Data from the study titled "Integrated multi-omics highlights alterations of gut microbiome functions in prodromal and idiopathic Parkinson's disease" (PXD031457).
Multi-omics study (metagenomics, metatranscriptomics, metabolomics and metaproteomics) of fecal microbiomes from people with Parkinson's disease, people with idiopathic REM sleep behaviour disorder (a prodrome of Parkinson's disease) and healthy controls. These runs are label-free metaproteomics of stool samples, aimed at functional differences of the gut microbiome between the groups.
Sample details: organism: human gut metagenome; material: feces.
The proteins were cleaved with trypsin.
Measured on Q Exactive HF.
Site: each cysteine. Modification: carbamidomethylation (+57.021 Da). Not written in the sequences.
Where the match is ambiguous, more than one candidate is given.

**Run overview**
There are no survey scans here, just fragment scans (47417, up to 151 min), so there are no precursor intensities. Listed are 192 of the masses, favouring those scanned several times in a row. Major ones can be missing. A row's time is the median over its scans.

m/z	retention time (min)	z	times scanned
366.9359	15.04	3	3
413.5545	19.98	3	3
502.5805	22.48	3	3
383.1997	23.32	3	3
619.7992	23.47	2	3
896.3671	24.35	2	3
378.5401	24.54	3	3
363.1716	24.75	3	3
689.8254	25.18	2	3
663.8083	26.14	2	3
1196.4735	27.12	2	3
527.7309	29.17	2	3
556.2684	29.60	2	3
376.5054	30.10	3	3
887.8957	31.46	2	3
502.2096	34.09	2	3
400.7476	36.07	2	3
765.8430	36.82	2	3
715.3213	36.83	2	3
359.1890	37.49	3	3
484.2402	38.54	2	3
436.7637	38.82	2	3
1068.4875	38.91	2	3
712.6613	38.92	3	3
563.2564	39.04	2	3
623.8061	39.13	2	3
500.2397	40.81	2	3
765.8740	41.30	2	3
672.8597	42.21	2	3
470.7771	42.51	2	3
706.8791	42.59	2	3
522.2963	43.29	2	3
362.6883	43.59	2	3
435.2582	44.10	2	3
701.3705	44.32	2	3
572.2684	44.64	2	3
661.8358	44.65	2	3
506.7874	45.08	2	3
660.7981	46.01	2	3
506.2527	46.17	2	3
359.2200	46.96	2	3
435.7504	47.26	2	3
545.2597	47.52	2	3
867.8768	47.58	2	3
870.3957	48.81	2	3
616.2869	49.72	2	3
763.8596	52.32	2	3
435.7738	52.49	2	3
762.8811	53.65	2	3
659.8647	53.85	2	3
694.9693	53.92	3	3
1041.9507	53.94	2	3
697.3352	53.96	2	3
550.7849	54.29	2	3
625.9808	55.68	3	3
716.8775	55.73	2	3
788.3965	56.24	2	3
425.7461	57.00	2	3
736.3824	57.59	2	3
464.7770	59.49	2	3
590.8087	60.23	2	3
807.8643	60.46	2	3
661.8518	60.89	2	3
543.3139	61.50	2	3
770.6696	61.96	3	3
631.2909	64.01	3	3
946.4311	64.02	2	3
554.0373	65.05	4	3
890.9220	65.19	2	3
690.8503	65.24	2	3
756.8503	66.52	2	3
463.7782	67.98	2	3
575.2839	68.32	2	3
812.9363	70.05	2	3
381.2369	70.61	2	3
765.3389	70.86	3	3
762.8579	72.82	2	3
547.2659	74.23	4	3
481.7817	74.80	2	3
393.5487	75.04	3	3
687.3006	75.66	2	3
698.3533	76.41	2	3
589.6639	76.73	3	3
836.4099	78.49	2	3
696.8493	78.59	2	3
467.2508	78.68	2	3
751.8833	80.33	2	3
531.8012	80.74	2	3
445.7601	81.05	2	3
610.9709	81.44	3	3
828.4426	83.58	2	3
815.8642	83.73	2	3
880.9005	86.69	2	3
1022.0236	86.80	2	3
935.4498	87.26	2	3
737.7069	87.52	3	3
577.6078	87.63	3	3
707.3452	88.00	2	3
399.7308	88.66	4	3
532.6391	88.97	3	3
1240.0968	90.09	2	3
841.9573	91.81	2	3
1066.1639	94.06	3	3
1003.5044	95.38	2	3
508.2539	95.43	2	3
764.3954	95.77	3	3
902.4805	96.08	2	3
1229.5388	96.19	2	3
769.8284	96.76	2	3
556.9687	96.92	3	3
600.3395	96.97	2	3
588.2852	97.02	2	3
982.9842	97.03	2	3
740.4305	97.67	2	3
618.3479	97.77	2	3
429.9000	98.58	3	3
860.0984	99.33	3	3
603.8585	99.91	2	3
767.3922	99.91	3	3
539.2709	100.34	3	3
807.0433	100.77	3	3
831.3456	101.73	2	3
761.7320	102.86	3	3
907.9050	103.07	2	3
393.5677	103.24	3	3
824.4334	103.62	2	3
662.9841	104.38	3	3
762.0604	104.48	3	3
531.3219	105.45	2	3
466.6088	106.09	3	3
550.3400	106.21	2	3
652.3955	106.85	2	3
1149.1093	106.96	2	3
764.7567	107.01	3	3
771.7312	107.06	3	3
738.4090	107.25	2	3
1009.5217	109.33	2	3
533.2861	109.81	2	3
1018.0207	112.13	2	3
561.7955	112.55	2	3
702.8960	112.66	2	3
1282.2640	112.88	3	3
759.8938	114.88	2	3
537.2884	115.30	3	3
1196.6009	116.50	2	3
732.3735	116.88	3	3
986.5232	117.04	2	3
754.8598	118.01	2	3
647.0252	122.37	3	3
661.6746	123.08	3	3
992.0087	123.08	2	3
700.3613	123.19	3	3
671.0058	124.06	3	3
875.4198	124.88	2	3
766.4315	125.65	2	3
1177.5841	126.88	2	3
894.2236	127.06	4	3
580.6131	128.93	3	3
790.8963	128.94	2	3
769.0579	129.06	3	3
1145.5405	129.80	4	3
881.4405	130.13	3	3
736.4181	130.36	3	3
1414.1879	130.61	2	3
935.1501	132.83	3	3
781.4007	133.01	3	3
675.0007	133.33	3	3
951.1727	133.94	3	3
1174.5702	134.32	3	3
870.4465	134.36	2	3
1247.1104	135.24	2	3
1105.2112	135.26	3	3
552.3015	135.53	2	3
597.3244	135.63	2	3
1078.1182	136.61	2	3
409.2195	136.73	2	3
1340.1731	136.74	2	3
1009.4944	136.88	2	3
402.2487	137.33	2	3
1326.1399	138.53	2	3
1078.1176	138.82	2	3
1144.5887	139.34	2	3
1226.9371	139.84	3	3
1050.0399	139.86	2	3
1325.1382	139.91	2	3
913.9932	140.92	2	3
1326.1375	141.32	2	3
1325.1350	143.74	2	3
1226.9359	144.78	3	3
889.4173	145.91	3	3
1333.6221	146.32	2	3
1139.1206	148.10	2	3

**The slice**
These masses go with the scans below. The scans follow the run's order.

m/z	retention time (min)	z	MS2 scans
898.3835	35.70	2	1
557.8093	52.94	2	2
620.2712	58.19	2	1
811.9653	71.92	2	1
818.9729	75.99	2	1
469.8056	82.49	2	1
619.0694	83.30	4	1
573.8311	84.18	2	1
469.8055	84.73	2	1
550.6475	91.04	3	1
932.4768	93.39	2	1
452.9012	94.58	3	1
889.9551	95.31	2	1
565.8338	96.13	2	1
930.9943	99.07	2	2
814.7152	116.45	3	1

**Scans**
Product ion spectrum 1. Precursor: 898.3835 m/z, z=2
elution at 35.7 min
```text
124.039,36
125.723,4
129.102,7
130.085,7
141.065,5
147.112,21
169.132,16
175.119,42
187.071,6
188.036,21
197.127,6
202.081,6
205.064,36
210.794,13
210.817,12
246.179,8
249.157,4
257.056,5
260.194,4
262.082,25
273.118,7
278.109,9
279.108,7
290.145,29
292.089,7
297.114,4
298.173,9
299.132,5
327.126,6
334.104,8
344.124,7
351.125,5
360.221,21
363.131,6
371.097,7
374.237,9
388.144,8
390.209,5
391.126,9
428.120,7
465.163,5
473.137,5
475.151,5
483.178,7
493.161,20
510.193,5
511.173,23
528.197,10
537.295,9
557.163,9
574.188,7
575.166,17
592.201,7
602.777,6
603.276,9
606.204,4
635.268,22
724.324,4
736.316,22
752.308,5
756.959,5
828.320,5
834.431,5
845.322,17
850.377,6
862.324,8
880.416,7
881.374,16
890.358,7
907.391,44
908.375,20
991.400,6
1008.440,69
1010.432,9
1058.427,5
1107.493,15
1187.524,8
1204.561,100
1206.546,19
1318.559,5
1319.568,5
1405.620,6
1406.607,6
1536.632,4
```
What each peak is: 147.112 -> y1 | 246.179 -> y2 | 360.221 -> y3 | 635.268 -> y5 | 736.316 -> y6 | 850.377 -> y7 | 907.391 -> y8 | 1008.440 -> y9 | 1107.493 -> y10 | 1204.561 -> y11 | 602.777 -> y11²⁺ | 1405.620 -> y13 | 205.064 -> b2 | 262.082 -> b3 | 391.126 -> b4 | 592.201 -> b6 | 129.102 -> y1-H2O | 130.085 -> y1-NH3 | 890.358 -> y8-NH3 | 991.400 -> y9-NH3 | 1187.524 -> y11-NH3 | 141.065 -> b2-CH4SO | 327.126 -> b4-CH4SO | 528.197 -> b6-CH4SO | 574.188 -> b6-H2O | 575.166 -> b6-NH3 | 724.324 -> b8-CH4SO | 363.131 -> a4 | 169.132 -> int(PV-CO) | 187.071 -> int(GE) | 197.127 -> int(PV) | 202.081 -> int(SN) | 273.118 -> int(TGN) | 298.173 -> int(PVT) | 299.132 -> int(SNP) | 334.104 -> int(M(+15.99)GE) | 388.144 -> int(GESN)
Best candidate: GM(+15.99)GESNPVTGNTCDNVK
P(correct): 99%

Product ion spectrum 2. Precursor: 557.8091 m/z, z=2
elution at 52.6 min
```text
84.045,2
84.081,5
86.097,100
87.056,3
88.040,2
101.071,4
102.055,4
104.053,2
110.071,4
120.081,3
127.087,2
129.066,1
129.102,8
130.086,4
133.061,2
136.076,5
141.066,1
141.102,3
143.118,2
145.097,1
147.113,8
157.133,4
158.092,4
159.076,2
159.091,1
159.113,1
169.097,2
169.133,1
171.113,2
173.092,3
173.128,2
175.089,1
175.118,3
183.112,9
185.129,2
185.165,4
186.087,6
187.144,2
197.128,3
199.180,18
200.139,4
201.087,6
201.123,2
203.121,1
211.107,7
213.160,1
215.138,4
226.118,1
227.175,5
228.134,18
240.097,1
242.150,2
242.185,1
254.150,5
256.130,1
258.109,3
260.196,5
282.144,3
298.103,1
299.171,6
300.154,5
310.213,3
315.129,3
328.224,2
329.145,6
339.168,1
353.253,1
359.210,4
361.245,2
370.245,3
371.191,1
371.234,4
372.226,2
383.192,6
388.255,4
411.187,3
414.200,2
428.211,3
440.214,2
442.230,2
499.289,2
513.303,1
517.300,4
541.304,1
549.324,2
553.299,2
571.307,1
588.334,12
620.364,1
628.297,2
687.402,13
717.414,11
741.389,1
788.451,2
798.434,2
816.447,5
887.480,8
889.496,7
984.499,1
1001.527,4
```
What each peak is: 147.113 -> y1 | 260.196 -> y2 | 388.255 -> y3 | 517.300 -> y4 | 588.334 -> y5 | 687.402 -> y6 | 816.447 -> y7 | 887.480 -> y8 | 1001.527 -> y9 | 228.134 -> b2 | 299.171 -> b3 | 428.211 -> b4 | 129.102 -> y1-H2O | 130.086 -> y1-NH3 | 242.185 -> y2-H2O | 370.245 -> y3-H2O | 499.289 -> y4-H2O | 571.307 -> y5-NH3 | 798.434 -> y7-H2O | 984.499 -> y9-NH3 | 211.107 -> b2-NH3 | 282.144 -> b3-NH3 | 411.187 -> b4-NH3 | 200.139 -> a2 | 143.118 -> int(VA-CO) | 158.092 -> int(NA-CO) | 171.113 -> int(VA) | 173.092 -> int(AE-CO) | 186.087 -> int(NA) | 201.087 -> int(AE) | 240.097 -> int(EQ-H2O) | 242.150 -> int(QL) | 258.109 -> int(EQ) | 300.154 -> int(AEV) | 315.129 -> int(NAE) | 329.145 -> int(AEQ) | 371.191 -> int(EQL) | 414.200 -> int(NAEV) | 442.230 -> int(AEQL) | 84.045 -> Imm-E-H2O | 84.081 -> Imm-K-NH3 | 86.097 -> Imm-L/I | 87.056 -> Imm-N | 101.071 -> Imm-Q | 102.055 -> Imm-E
Best candidate: INAEVAEQLK
P(correct): 99%

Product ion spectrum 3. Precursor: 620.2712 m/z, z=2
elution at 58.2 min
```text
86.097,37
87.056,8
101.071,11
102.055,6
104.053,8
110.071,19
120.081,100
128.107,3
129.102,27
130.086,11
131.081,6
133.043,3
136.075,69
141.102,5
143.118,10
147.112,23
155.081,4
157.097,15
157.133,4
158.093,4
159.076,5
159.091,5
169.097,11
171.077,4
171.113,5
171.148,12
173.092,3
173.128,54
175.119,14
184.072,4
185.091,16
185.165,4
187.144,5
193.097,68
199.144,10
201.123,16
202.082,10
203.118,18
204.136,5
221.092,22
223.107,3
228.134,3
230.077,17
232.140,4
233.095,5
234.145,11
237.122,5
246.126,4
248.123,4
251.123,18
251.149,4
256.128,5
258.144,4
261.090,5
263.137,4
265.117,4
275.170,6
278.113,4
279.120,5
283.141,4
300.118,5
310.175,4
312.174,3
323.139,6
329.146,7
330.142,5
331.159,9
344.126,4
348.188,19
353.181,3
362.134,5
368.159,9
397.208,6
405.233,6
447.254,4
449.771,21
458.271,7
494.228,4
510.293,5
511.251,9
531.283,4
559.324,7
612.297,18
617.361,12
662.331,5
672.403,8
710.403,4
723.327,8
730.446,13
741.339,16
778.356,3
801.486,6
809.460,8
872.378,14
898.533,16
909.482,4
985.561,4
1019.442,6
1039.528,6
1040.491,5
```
What each peak is: 147.112 -> y1 | 234.145 -> y2 | 348.188 -> y3 | 511.251 -> y4 | 612.297 -> y5 | 741.339 -> y6 | 872.378 -> y7 | 1019.442 -> y8 | 221.092 -> b2 | 368.159 -> b3 | 129.102 -> y1-H2O | 130.086 -> y1-NH3 | 331.159 -> y3-NH3 | 494.228 -> y4-NH3 | 723.327 -> y6-H2O | 193.097 -> a2 | 344.126 -> int(MET-H2O) | 362.134 -> int(MET) | 87.056 -> Imm-N | 102.055 -> Imm-E | 104.053 -> Imm-M | 120.081 -> Imm-F | 136.075 -> Imm-Y
Best candidate: GYFMETYNSK
P(correct): 99%

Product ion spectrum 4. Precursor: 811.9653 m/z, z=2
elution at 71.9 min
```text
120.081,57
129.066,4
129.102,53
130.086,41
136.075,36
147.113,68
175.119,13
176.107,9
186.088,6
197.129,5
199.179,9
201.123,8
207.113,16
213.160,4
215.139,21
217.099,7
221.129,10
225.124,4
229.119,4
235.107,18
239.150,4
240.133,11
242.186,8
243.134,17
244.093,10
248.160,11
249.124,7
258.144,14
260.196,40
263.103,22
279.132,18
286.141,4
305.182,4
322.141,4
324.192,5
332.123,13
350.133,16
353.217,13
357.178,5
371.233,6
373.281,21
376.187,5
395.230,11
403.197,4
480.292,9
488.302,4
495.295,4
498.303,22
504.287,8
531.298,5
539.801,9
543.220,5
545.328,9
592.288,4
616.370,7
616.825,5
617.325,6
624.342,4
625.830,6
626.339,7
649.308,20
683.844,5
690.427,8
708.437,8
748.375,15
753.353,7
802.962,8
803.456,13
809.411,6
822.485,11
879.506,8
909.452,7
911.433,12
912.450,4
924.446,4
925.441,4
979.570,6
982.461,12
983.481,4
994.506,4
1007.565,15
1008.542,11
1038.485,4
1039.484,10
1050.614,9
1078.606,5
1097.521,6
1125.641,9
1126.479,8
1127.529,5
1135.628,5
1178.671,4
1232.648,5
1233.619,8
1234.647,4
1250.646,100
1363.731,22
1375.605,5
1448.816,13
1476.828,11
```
What each peak is: 147.113 -> y1 | 260.196 -> y2 | 373.281 -> y3 | 488.302 -> y4 | 545.328 -> y5 | 616.370 -> y6 | 1125.641 -> y11 | 243.134 -> b2 | 498.303 -> b4 | 708.437 -> b6 | 822.485 -> b7 | 879.506 -> b8 | 1007.565 -> b9 | 504.287 -> b9²⁺ | 1078.606 -> b10 | 539.801 -> b10²⁺ | 1135.628 -> b11 | 1250.646 -> b12 | 625.830 -> b12²⁺ | 1363.731 -> b13 | 1476.828 -> b14 | 129.102 -> y1-H2O | 130.086 -> y1-NH3 | 242.186 -> y2-H2O | 225.124 -> b2-H2O | 324.192 -> b3-H2O | 480.292 -> b4-H2O | 690.427 -> b6-H2O | 531.298 -> b10-NH3²⁺ | 1232.648 -> b12-H2O | 1233.619 -> b12-NH3 | 616.825 -> b12-H2O²⁺ | 617.325 -> b12-NH3²⁺ | 215.139 -> a2 | 979.570 -> a9 | 1448.816 -> a14 | 802.962 -> parent-H2O²⁺ | 803.456 -> parent-NH3²⁺ | 129.066 -> int(AG) | 186.088 -> int(GQ) | 201.123 -> int(DL-CO) | 213.160 -> int(LV) | 229.119 -> int(DL) | 244.093 -> int(AGD) | 286.141 -> int(GDL) | 357.178 -> int(AGDL)
Best candidate: ELVRPINGQAGDLLK
P(correct): 99%

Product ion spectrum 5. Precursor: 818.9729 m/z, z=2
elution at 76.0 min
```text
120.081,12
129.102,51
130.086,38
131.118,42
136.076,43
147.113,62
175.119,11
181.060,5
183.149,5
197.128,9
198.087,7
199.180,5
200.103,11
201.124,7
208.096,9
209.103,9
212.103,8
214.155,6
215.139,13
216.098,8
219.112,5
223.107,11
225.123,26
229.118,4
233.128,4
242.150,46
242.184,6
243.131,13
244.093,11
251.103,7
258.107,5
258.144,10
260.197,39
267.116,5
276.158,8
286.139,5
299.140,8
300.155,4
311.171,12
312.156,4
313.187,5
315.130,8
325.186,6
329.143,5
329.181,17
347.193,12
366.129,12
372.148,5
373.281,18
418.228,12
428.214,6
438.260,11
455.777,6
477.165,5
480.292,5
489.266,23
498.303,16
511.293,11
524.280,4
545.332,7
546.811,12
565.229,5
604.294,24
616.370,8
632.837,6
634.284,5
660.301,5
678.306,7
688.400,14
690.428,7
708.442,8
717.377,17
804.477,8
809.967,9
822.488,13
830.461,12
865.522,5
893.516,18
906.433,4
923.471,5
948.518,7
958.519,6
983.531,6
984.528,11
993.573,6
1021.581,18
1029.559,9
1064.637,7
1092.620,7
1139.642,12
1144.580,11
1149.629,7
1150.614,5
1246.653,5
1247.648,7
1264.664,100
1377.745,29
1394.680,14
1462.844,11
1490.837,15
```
What each peak is: no ion series assigned
Best candidate: none found

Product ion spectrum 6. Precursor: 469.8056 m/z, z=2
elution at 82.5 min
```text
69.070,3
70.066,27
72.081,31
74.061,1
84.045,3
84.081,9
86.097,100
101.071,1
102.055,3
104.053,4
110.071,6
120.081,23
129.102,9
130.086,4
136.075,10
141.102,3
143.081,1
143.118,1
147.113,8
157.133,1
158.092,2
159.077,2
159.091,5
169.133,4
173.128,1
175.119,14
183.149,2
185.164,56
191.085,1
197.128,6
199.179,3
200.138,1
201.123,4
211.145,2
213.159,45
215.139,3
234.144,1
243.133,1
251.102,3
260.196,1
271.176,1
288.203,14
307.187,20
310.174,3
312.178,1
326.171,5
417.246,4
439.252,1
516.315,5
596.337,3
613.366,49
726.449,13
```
What each peak is: 175.119 -> y1 | 288.203 -> y2 | 417.246 -> y3 | 516.315 -> y4 | 613.366 -> y5 | 307.187 -> y5²⁺ | 726.449 -> y6 | 213.159 -> b2 | 158.092 -> y1-NH3 | 271.176 -> y2-NH3 | 596.337 -> y5-NH3 | 185.164 -> a2 | 169.133 -> int(PV-CO) | 183.149 -> int(IP-CO) | 197.128 -> int(PV) | 211.145 -> int(IP) | 215.139 -> int(EI-CO) | 243.133 -> int(EI) | 326.171 -> int(PVE) | 439.252 -> int(IPVE) | 70.066 -> Imm-P | 72.081 -> Imm-V | 84.045 -> Imm-E-H2O | 86.097 -> Imm-L/I | 102.055 -> Imm-E
Best candidate: IVIPVEIR
P(correct): 99%

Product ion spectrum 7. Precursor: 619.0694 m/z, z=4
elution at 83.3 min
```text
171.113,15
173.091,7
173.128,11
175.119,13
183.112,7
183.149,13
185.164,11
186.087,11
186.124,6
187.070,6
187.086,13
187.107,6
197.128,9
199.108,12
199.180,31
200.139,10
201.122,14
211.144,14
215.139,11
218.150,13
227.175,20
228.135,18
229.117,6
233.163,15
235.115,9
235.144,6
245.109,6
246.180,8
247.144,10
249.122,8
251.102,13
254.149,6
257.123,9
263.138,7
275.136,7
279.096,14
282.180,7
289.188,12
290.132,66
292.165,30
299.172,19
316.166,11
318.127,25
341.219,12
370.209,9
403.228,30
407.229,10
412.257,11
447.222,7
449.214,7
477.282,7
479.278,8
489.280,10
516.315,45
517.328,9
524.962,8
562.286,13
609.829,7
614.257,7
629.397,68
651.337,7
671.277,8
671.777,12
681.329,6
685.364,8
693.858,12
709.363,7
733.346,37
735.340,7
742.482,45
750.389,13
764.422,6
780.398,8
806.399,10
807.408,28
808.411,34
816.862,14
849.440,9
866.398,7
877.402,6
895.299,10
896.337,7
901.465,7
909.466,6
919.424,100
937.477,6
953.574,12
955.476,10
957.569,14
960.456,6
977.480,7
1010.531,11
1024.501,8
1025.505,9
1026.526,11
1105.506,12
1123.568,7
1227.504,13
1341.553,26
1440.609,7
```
What each peak is: 218.150 -> y2 | 289.188 -> y3 | 403.228 -> y4 | 516.315 -> y5 | 629.397 -> y6 | 742.482 -> y7 | 292.165 -> b2 | 816.862 -> b14²⁺ | 866.398 -> b15²⁺ | 200.139 -> y2-H2O | 201.122 -> y2-NH3 | 275.136 -> b2-NH3 | 955.476 -> b8-NH3 | 257.123 -> int(NAA) | 299.172 -> int(INA) | 341.219 -> int(IIN) | 370.209 -> int(INAA) | 412.257 -> int(IINA) | 447.222 -> int(PTFT) | 449.214 -> int(PHVD)
Best candidate: YKPTFTPHVDCGDNVIIINAAK
P(correct): 90%

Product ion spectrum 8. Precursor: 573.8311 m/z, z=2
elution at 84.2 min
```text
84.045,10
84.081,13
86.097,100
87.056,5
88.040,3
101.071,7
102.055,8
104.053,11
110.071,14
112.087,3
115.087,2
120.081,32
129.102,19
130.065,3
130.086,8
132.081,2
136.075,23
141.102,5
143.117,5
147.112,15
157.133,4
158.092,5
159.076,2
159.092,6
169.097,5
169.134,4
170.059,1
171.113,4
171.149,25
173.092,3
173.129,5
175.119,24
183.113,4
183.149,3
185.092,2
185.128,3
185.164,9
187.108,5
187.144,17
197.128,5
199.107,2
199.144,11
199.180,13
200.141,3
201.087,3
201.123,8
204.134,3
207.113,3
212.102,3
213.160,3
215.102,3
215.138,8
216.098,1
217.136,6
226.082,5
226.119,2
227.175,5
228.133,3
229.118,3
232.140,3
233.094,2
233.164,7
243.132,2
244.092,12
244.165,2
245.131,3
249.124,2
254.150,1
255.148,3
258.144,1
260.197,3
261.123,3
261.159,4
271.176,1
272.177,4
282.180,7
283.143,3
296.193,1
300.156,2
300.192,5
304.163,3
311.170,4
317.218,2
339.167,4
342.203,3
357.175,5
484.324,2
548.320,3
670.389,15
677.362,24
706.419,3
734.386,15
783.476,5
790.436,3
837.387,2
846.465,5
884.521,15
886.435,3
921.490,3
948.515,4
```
What each peak is: 175.119 -> y1 | 548.320 -> y4 | 677.362 -> y5 | 734.386 -> y6 | 948.515 -> y8 | 199.144 -> b2 | 300.192 -> b3 | 158.092 -> y1-NH3 | 271.176 -> y2-NH3 | 484.324 -> y4-CH4SO | 670.389 -> y6-CH4SO | 783.476 -> y7-CH4SO | 884.521 -> y8-CH4SO | 282.180 -> b3-H2O | 171.149 -> a2 | 300.156 -> int(LGE) | 84.045 -> Imm-E-H2O | 86.097 -> Imm-L/I | 102.055 -> Imm-E | 104.053 -> Imm-M | 112.087 -> Imm-R-NH3
Best candidate: VVTLGEIM(+15.99)LR
P(correct): 99%

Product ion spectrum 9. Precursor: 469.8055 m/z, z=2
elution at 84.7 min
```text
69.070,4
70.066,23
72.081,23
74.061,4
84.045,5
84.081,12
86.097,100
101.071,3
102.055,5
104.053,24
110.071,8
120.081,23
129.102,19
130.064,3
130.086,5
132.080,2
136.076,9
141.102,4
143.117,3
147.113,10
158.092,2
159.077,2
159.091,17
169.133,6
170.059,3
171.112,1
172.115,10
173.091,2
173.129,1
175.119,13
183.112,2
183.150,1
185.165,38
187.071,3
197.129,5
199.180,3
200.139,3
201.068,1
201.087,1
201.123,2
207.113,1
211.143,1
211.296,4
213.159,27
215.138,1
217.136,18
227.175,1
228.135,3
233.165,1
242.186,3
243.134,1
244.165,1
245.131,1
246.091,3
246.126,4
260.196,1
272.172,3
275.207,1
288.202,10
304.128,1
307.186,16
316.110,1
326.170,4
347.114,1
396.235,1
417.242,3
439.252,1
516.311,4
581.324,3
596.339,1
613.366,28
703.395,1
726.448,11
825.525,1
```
Same precursor as scan 6, but 2 min later. Shared peaks include that scan's b2, y1, y2, y3, y4, y5, y5²⁺ and y6.
What each peak is: 175.119 -> y1 | 288.202 -> y2 | 417.242 -> y3 | 516.311 -> y4 | 613.366 -> y5 | 307.186 -> y5²⁺ | 726.448 -> y6 | 825.525 -> y7 | 213.159 -> b2 | 158.092 -> y1-NH3 | 596.339 -> y5-NH3 | 185.165 -> a2 | 169.133 -> int(PV-CO) | 183.150 -> int(IP-CO) | 197.129 -> int(PV) | 211.143 -> int(IP) | 215.138 -> int(EI-CO) | 243.134 -> int(EI) | 326.170 -> int(PVE) | 439.252 -> int(IPVE) | 70.066 -> Imm-P | 72.081 -> Imm-V | 84.045 -> Imm-E-H2O | 86.097 -> Imm-L/I | 102.055 -> Imm-E
Best candidate: IVIPVEIR
P(correct): 99%

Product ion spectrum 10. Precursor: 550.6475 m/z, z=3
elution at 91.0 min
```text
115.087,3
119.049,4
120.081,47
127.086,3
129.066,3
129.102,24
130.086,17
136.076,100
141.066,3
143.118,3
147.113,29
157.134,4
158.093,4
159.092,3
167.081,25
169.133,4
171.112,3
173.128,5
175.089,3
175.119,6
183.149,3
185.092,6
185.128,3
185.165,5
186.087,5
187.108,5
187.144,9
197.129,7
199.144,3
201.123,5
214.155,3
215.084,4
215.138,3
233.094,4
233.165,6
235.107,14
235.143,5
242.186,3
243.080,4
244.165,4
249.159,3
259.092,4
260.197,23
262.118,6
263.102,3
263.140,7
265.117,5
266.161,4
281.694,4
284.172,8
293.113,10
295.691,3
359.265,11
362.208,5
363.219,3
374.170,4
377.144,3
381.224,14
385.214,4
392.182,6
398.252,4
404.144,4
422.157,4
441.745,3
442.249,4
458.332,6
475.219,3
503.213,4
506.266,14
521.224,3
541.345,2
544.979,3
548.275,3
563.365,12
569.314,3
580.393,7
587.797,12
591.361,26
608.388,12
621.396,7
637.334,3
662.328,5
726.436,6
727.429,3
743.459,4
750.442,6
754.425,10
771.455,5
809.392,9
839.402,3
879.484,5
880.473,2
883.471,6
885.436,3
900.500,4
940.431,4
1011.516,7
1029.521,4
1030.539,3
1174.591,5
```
What each peak is: 147.113 -> y1 | 260.197 -> y2 | 359.265 -> y3 | 458.332 -> y4 | 621.396 -> y5 | 750.442 -> y6 | 879.484 -> y7 | 398.252 -> b3 | 608.388 -> b5 | 771.455 -> b6 | 900.500 -> b7 | 129.102 -> y1-H2O | 130.086 -> y1-NH3 | 242.186 -> y2-H2O | 569.314 -> y9-H2O²⁺ | 381.224 -> b3-NH3 | 591.361 -> b5-NH3 | 295.691 -> b5-H2O²⁺ | 754.425 -> b6-NH3 | 883.471 -> b7-NH3 | 441.745 -> b7-H2O²⁺ | 1011.516 -> b8-H2O | 506.266 -> b8-H2O²⁺ | 1174.591 -> b9-H2O | 587.797 -> b9-H2O²⁺ | 637.334 -> b10-H2O²⁺ | 214.155 -> a2 | 580.393 -> a5 | 743.459 -> a6 | 544.979 -> parent-NH3³⁺ | 199.144 -> int(VV) | 235.143 -> int(YV-CO) | 259.092 -> int(EE) | 263.140 -> int(YV) | 265.117 -> int(YE-CO) | 293.113 -> int(YE) | 362.208 -> int(YVV) | 374.170 -> int(EYV-H2O) | 392.182 -> int(EYV) | 404.144 -> int(YEE-H2O) | 422.157 -> int(YEE) | 521.224 -> int(EEYV) | 136.076 -> Imm-Y
Best candidate: QLRPLYEEYVVLK
P(correct): 99%

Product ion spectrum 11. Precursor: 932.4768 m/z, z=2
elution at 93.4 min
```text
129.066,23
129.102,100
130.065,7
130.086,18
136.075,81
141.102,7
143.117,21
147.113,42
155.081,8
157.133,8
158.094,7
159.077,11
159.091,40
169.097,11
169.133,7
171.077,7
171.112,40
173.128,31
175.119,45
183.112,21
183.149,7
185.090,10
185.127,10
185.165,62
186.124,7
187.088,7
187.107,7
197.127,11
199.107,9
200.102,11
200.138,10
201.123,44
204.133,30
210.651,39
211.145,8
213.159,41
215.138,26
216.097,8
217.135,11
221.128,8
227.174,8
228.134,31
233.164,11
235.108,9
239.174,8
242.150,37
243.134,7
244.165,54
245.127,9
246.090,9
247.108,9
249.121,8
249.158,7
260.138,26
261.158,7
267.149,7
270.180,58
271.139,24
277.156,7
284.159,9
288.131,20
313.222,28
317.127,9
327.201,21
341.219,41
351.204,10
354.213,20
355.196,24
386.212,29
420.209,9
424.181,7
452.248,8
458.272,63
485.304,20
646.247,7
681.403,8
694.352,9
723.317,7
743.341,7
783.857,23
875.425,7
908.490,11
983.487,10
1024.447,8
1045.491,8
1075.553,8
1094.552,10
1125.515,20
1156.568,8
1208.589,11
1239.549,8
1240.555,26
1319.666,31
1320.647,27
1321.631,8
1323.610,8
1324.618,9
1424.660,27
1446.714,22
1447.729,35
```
What each peak is: 147.113 -> y1 | 244.165 -> y2 | 485.304 -> y4 | 908.490 -> y7 | 1094.552 -> y9 | 1208.589 -> y10 | 1323.610 -> y11 | 1424.660 -> y12 | 213.159 -> b2 | 270.180 -> b3 | 341.219 -> b4 | 129.102 -> y1-H2O | 130.086 -> y1-NH3 | 354.213 -> y3-H2O | 355.196 -> y3-NH3 | 185.165 -> a2 | 313.222 -> a4 | 228.134 -> int(GAV) | 242.150 -> int(IGA) | 1324.618 -> y11 M+1
Best candidate: VIGAVTDNGEFFEIQPK
P(correct): 99%

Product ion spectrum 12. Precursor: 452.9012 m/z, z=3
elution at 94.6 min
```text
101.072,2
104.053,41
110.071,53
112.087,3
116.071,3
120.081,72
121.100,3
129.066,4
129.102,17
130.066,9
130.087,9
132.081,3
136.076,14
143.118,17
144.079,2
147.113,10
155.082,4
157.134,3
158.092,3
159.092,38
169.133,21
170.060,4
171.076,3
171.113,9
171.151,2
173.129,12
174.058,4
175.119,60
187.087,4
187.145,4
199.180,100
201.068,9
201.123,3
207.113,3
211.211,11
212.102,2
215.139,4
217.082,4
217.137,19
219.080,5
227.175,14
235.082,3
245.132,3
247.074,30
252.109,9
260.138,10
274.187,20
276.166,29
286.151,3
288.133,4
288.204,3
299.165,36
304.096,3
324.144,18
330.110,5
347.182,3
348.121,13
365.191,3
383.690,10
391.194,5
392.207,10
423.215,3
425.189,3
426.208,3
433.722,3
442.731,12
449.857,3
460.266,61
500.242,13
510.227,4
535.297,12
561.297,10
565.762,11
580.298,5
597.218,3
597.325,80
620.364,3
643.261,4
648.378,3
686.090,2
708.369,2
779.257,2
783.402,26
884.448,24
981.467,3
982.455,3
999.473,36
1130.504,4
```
What each peak is: 175.119 -> y1 | 274.187 -> y2 | 460.266 -> y3 | 597.325 -> y4 | 299.165 -> y4²⁺ | 783.402 -> y5 | 392.207 -> y5²⁺ | 884.448 -> y6 | 442.731 -> y6²⁺ | 999.473 -> y7 | 500.242 -> y7²⁺ | 565.762 -> y8²⁺ | 227.175 -> b2 | 158.092 -> y1-NH3 | 580.298 -> y4-NH3 | 383.690 -> y5-NH3²⁺ | 433.722 -> y6-H2O²⁺ | 981.467 -> y7-H2O | 982.455 -> y7-NH3 | 199.180 -> a2 | 217.082 -> int(DT) | 217.137 -> int(IM-CO) | 219.080 -> int(MD-CO) | 245.132 -> int(IM) | 247.074 -> int(MD) | 260.138 -> int(TW-CO) | 288.133 -> int(TW) | 324.144 -> int(WH) | 330.110 -> int(MDT-H2O) | 348.121 -> int(MDT) | 423.215 -> int(HWV) | 425.189 -> int(TWH) | 510.227 -> int(WHW) | 104.053 -> Imm-M | 110.071 -> Imm-H | 112.087 -> Imm-R-NH3 | 159.092 -> Imm-W
Best candidate: LIMDTWHWVR
P(correct): 99%

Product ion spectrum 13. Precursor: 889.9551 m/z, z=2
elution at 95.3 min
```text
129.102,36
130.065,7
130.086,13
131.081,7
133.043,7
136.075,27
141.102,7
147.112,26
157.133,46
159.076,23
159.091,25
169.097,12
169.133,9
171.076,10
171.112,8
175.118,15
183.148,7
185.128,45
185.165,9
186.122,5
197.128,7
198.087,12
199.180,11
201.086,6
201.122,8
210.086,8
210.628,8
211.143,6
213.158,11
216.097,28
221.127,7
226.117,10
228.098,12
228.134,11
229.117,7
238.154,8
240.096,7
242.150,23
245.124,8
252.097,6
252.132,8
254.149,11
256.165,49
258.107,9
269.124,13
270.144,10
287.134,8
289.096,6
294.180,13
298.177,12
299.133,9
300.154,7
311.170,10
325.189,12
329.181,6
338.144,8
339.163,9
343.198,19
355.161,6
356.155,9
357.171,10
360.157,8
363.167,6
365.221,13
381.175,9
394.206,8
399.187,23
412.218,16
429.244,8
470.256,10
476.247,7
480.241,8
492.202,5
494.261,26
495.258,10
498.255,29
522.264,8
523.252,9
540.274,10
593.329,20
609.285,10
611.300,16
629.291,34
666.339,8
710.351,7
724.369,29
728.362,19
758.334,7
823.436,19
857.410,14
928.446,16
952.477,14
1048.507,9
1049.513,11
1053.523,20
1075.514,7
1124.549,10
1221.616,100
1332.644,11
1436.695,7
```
What each peak is: 147.112 -> y1 | 294.180 -> y2 | 365.221 -> y3 | 494.261 -> y4 | 593.329 -> y5 | 724.369 -> y6 | 823.436 -> y7 | 952.477 -> y8 | 1053.523 -> y9 | 1124.549 -> y10 | 1221.616 -> y11 | 1436.695 -> y13 | 185.128 -> b2 | 242.150 -> b3 | 343.198 -> b4 | 129.102 -> y1-H2O | 130.086 -> y1-NH3 | 476.247 -> y4-H2O | 1332.644 -> y12-NH3 | 666.339 -> y12-H2O²⁺ | 710.351 -> y13-NH3²⁺ | 325.189 -> b4-H2O | 412.218 -> b5-H2O | 540.274 -> b6-H2O | 157.133 -> a2 | 252.132 -> int(PAT-H2O) | 270.144 -> int(PAT) | 300.154 -> int(VEA) | 360.157 -> int(EVM) | 399.187 -> int(PATE) | 498.255 -> int(PATEV) | 629.291 -> int(PATEVM)
Best candidate: ALGTSQPATEVMVEAFK
P(correct): 99%

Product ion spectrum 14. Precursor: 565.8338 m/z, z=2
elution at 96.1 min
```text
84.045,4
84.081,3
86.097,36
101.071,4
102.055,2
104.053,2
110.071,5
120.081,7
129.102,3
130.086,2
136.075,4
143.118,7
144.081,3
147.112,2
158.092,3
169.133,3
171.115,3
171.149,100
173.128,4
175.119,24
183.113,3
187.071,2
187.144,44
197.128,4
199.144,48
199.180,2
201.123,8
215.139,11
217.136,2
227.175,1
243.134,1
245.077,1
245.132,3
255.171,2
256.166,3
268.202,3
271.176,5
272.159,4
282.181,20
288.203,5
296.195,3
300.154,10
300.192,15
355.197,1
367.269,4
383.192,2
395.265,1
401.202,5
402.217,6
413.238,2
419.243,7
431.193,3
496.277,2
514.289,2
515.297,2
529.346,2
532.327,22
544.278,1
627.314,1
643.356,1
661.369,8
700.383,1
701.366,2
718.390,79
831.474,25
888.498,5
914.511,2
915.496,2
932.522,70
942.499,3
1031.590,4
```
Relative to scan 8, the neutral mass is about 15.99 Da lighter. The peaks in common include that scan's b2, b3 and y1. Shifted by that mass: scan 8's y4 to 532.327, y5 to 661.369, y6 to 718.390, y8 to 932.522.
What each peak is: 175.119 -> y1 | 288.203 -> y2 | 419.243 -> y3 | 532.327 -> y4 | 661.369 -> y5 | 718.390 -> y6 | 831.474 -> y7 | 932.522 -> y8 | 1031.590 -> y9 | 199.144 -> b2 | 300.192 -> b3 | 158.092 -> y1-NH3 | 271.176 -> y2-NH3 | 402.217 -> y3-NH3 | 515.297 -> y4-NH3 | 643.356 -> y5-H2O | 700.383 -> y6-H2O | 701.366 -> y6-NH3 | 914.511 -> y8-H2O | 915.496 -> y8-NH3 | 282.181 -> b3-H2O | 395.265 -> b4-H2O | 171.149 -> a2 | 173.128 -> int(VT-CO) | 183.113 -> int(VT-H2O) | 187.071 -> int(GE) | 187.144 -> int(TL-CO) | 197.128 -> int(TL-H2O) | 201.123 -> int(VT) | 215.139 -> int(TL) | 217.136 -> int(IM-CO) | 243.134 -> int(EI) | 245.132 -> int(IM) | 272.159 -> int(TLG) | 300.154 -> int(LGE) | 401.202 -> int(TLGE) | 413.238 -> int(LGEI) | 431.193 -> int(GEIM) | 84.045 -> Imm-E-H2O | 86.097 -> Imm-L/I | 102.055 -> Imm-E | 104.053 -> Imm-M
Best candidate: VVTLGEIMLR
P(correct): 99%

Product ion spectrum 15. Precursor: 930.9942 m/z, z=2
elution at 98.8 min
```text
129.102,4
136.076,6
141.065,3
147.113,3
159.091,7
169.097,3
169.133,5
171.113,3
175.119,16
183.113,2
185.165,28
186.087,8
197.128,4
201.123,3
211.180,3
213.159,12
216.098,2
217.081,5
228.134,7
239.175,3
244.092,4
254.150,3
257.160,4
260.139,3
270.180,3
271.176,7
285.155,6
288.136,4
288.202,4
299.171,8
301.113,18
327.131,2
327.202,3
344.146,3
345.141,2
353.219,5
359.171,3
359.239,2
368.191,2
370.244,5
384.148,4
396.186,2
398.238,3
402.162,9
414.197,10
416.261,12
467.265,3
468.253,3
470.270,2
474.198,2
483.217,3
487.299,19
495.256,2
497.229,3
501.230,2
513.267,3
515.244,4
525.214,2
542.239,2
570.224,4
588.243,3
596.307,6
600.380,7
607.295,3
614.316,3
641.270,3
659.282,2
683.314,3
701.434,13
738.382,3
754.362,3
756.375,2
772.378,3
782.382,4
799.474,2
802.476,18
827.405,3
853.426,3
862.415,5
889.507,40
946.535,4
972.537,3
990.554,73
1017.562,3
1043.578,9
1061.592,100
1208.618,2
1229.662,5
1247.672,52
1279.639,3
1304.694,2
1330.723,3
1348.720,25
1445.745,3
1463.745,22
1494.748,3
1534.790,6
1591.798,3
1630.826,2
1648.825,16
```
What each peak is: 175.119 -> y1 | 288.202 -> y2 | 359.239 -> y3 | 416.261 -> y4 | 487.299 -> y5 | 600.380 -> y6 | 701.434 -> y7 | 802.476 -> y8 | 889.507 -> y9 | 990.554 -> y10 | 1061.592 -> y11 | 1247.672 -> y12 | 1348.720 -> y13 | 1463.745 -> y14 | 1534.790 -> y15 | 1591.798 -> y16 | 1648.825 -> y17 | 213.159 -> b2 | 270.180 -> b3 | 327.202 -> b4 | 398.238 -> b5 | 513.267 -> b6 | 614.316 -> b7 | 271.176 -> y2-NH3 | 470.270 -> y5-NH3 | 972.537 -> y10-H2O | 1043.578 -> y11-H2O | 1229.662 -> y12-H2O | 1630.826 -> y17-H2O | 495.256 -> b6-H2O | 596.307 -> b7-H2O | 782.382 -> b8-H2O | 853.426 -> b9-H2O | 185.165 -> a2 | 370.244 -> a5 | 171.113 -> int(LG) | 186.087 -> int(GGA) | 217.081 -> int(DT) | 228.134 -> int(LGG) | 244.092 -> int(GAD) | 260.139 -> int(TW-CO) | 288.136 -> int(TW) | 299.171 -> int(LGGA) | 301.113 -> int(GGAD) | 345.141 -> int(GADT) | 359.171 -> int(TWA) | 474.198 -> int(ADTW) | 159.091 -> Imm-W
Best candidate: VLGGADTWATSTTIAGALR
P(correct): 99%

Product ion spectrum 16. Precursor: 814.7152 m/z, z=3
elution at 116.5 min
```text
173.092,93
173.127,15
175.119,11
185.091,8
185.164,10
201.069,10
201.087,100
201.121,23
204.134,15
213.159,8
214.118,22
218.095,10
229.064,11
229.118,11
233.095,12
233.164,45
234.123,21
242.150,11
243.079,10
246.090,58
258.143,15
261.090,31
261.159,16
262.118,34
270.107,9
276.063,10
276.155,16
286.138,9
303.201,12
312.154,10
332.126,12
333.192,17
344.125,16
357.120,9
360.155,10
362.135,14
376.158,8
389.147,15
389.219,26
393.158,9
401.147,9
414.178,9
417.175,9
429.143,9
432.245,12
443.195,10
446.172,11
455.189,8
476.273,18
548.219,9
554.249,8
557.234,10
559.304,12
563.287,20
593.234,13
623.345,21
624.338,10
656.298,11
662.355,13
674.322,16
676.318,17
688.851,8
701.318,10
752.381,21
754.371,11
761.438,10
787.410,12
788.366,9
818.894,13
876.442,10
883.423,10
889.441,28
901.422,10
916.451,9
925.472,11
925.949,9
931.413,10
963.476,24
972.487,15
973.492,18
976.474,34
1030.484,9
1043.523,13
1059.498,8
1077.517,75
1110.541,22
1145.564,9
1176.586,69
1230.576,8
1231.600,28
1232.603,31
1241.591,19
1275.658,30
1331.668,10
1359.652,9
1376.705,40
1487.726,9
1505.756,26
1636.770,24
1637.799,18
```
What each peak is: 276.155 -> y2 | 476.273 -> y4 | 623.345 -> y5 | 752.381 -> y6 | 889.441 -> y7 | 976.474 -> y8 | 1077.517 -> y9 | 1176.586 -> y10 | 1275.658 -> y11 | 1376.705 -> y12 | 688.851 -> y12²⁺ | 1505.756 -> y13 | 1636.770 -> y14 | 818.894 -> y14²⁺ | 925.472 -> y17²⁺ | 201.087 -> b2 | 332.126 -> b3 | 446.172 -> b4 | 593.234 -> b5 | 258.143 -> y2-H2O | 1059.498 -> y9-H2O | 1359.652 -> y12-NH3 | 1487.726 -> y13-H2O | 916.451 -> y17-H2O²⁺ | 429.143 -> b4-NH3 | 173.092 -> a2 | 173.127 -> int(TV-CO) | 201.121 -> int(TV) | 214.118 -> int(GGV) | 218.095 -> int(MN-CO) | 233.095 -> int(EM-CO) | 234.123 -> int(NF-CO) | 243.079 -> int(EM-H2O) | 246.090 -> int(MN) | 261.090 -> int(EM) | 262.118 -> int(NF) | 376.158 -> int(NFGG) | 393.158 -> int(MNF) | 414.178 -> int(HEF) | 455.189 -> int(TSHE)
Best candidate: AEMNFGGVMETVVTSHEFSLEK
P(correct): 99%
Looks chimeric with: FIQMFSDVVMEVGK, 2+, precursor 815.40. Ions: 204.134 -> y2 | 261.159 -> b2 | 303.201 -> y3 | 389.219 -> b3 | 432.245 -> y4 | 563.287 -> y5 | 662.355 -> y6 | 963.476 -> y9 | 1241.591 -> y11

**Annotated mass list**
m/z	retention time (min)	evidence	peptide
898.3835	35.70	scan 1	GM(+15.99)GESNPVTGNTCDNVK
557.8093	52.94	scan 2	INAEVAEQLK
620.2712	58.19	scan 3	GYFMETYNSK
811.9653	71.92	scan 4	ELVRPINGQAGDLLK
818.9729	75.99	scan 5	not assigned
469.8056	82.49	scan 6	IVIPVEIR
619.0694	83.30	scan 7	YKPTFTPHVDCGDNVIIINAAK
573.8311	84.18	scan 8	VVTLGEIM(+15.99)LR
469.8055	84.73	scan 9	IVIPVEIR
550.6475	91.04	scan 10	QLRPLYEEYVVLK
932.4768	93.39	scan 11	VIGAVTDNGEFFEIQPK
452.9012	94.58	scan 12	LIMDTWHWVR
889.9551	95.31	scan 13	ALGTSQPATEVMVEAFK
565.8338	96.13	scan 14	VVTLGEIMLR
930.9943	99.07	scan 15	VLGGADTWATSTTIAGALR
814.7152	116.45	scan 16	AEMNFGGVMETVVTSHEFSLEK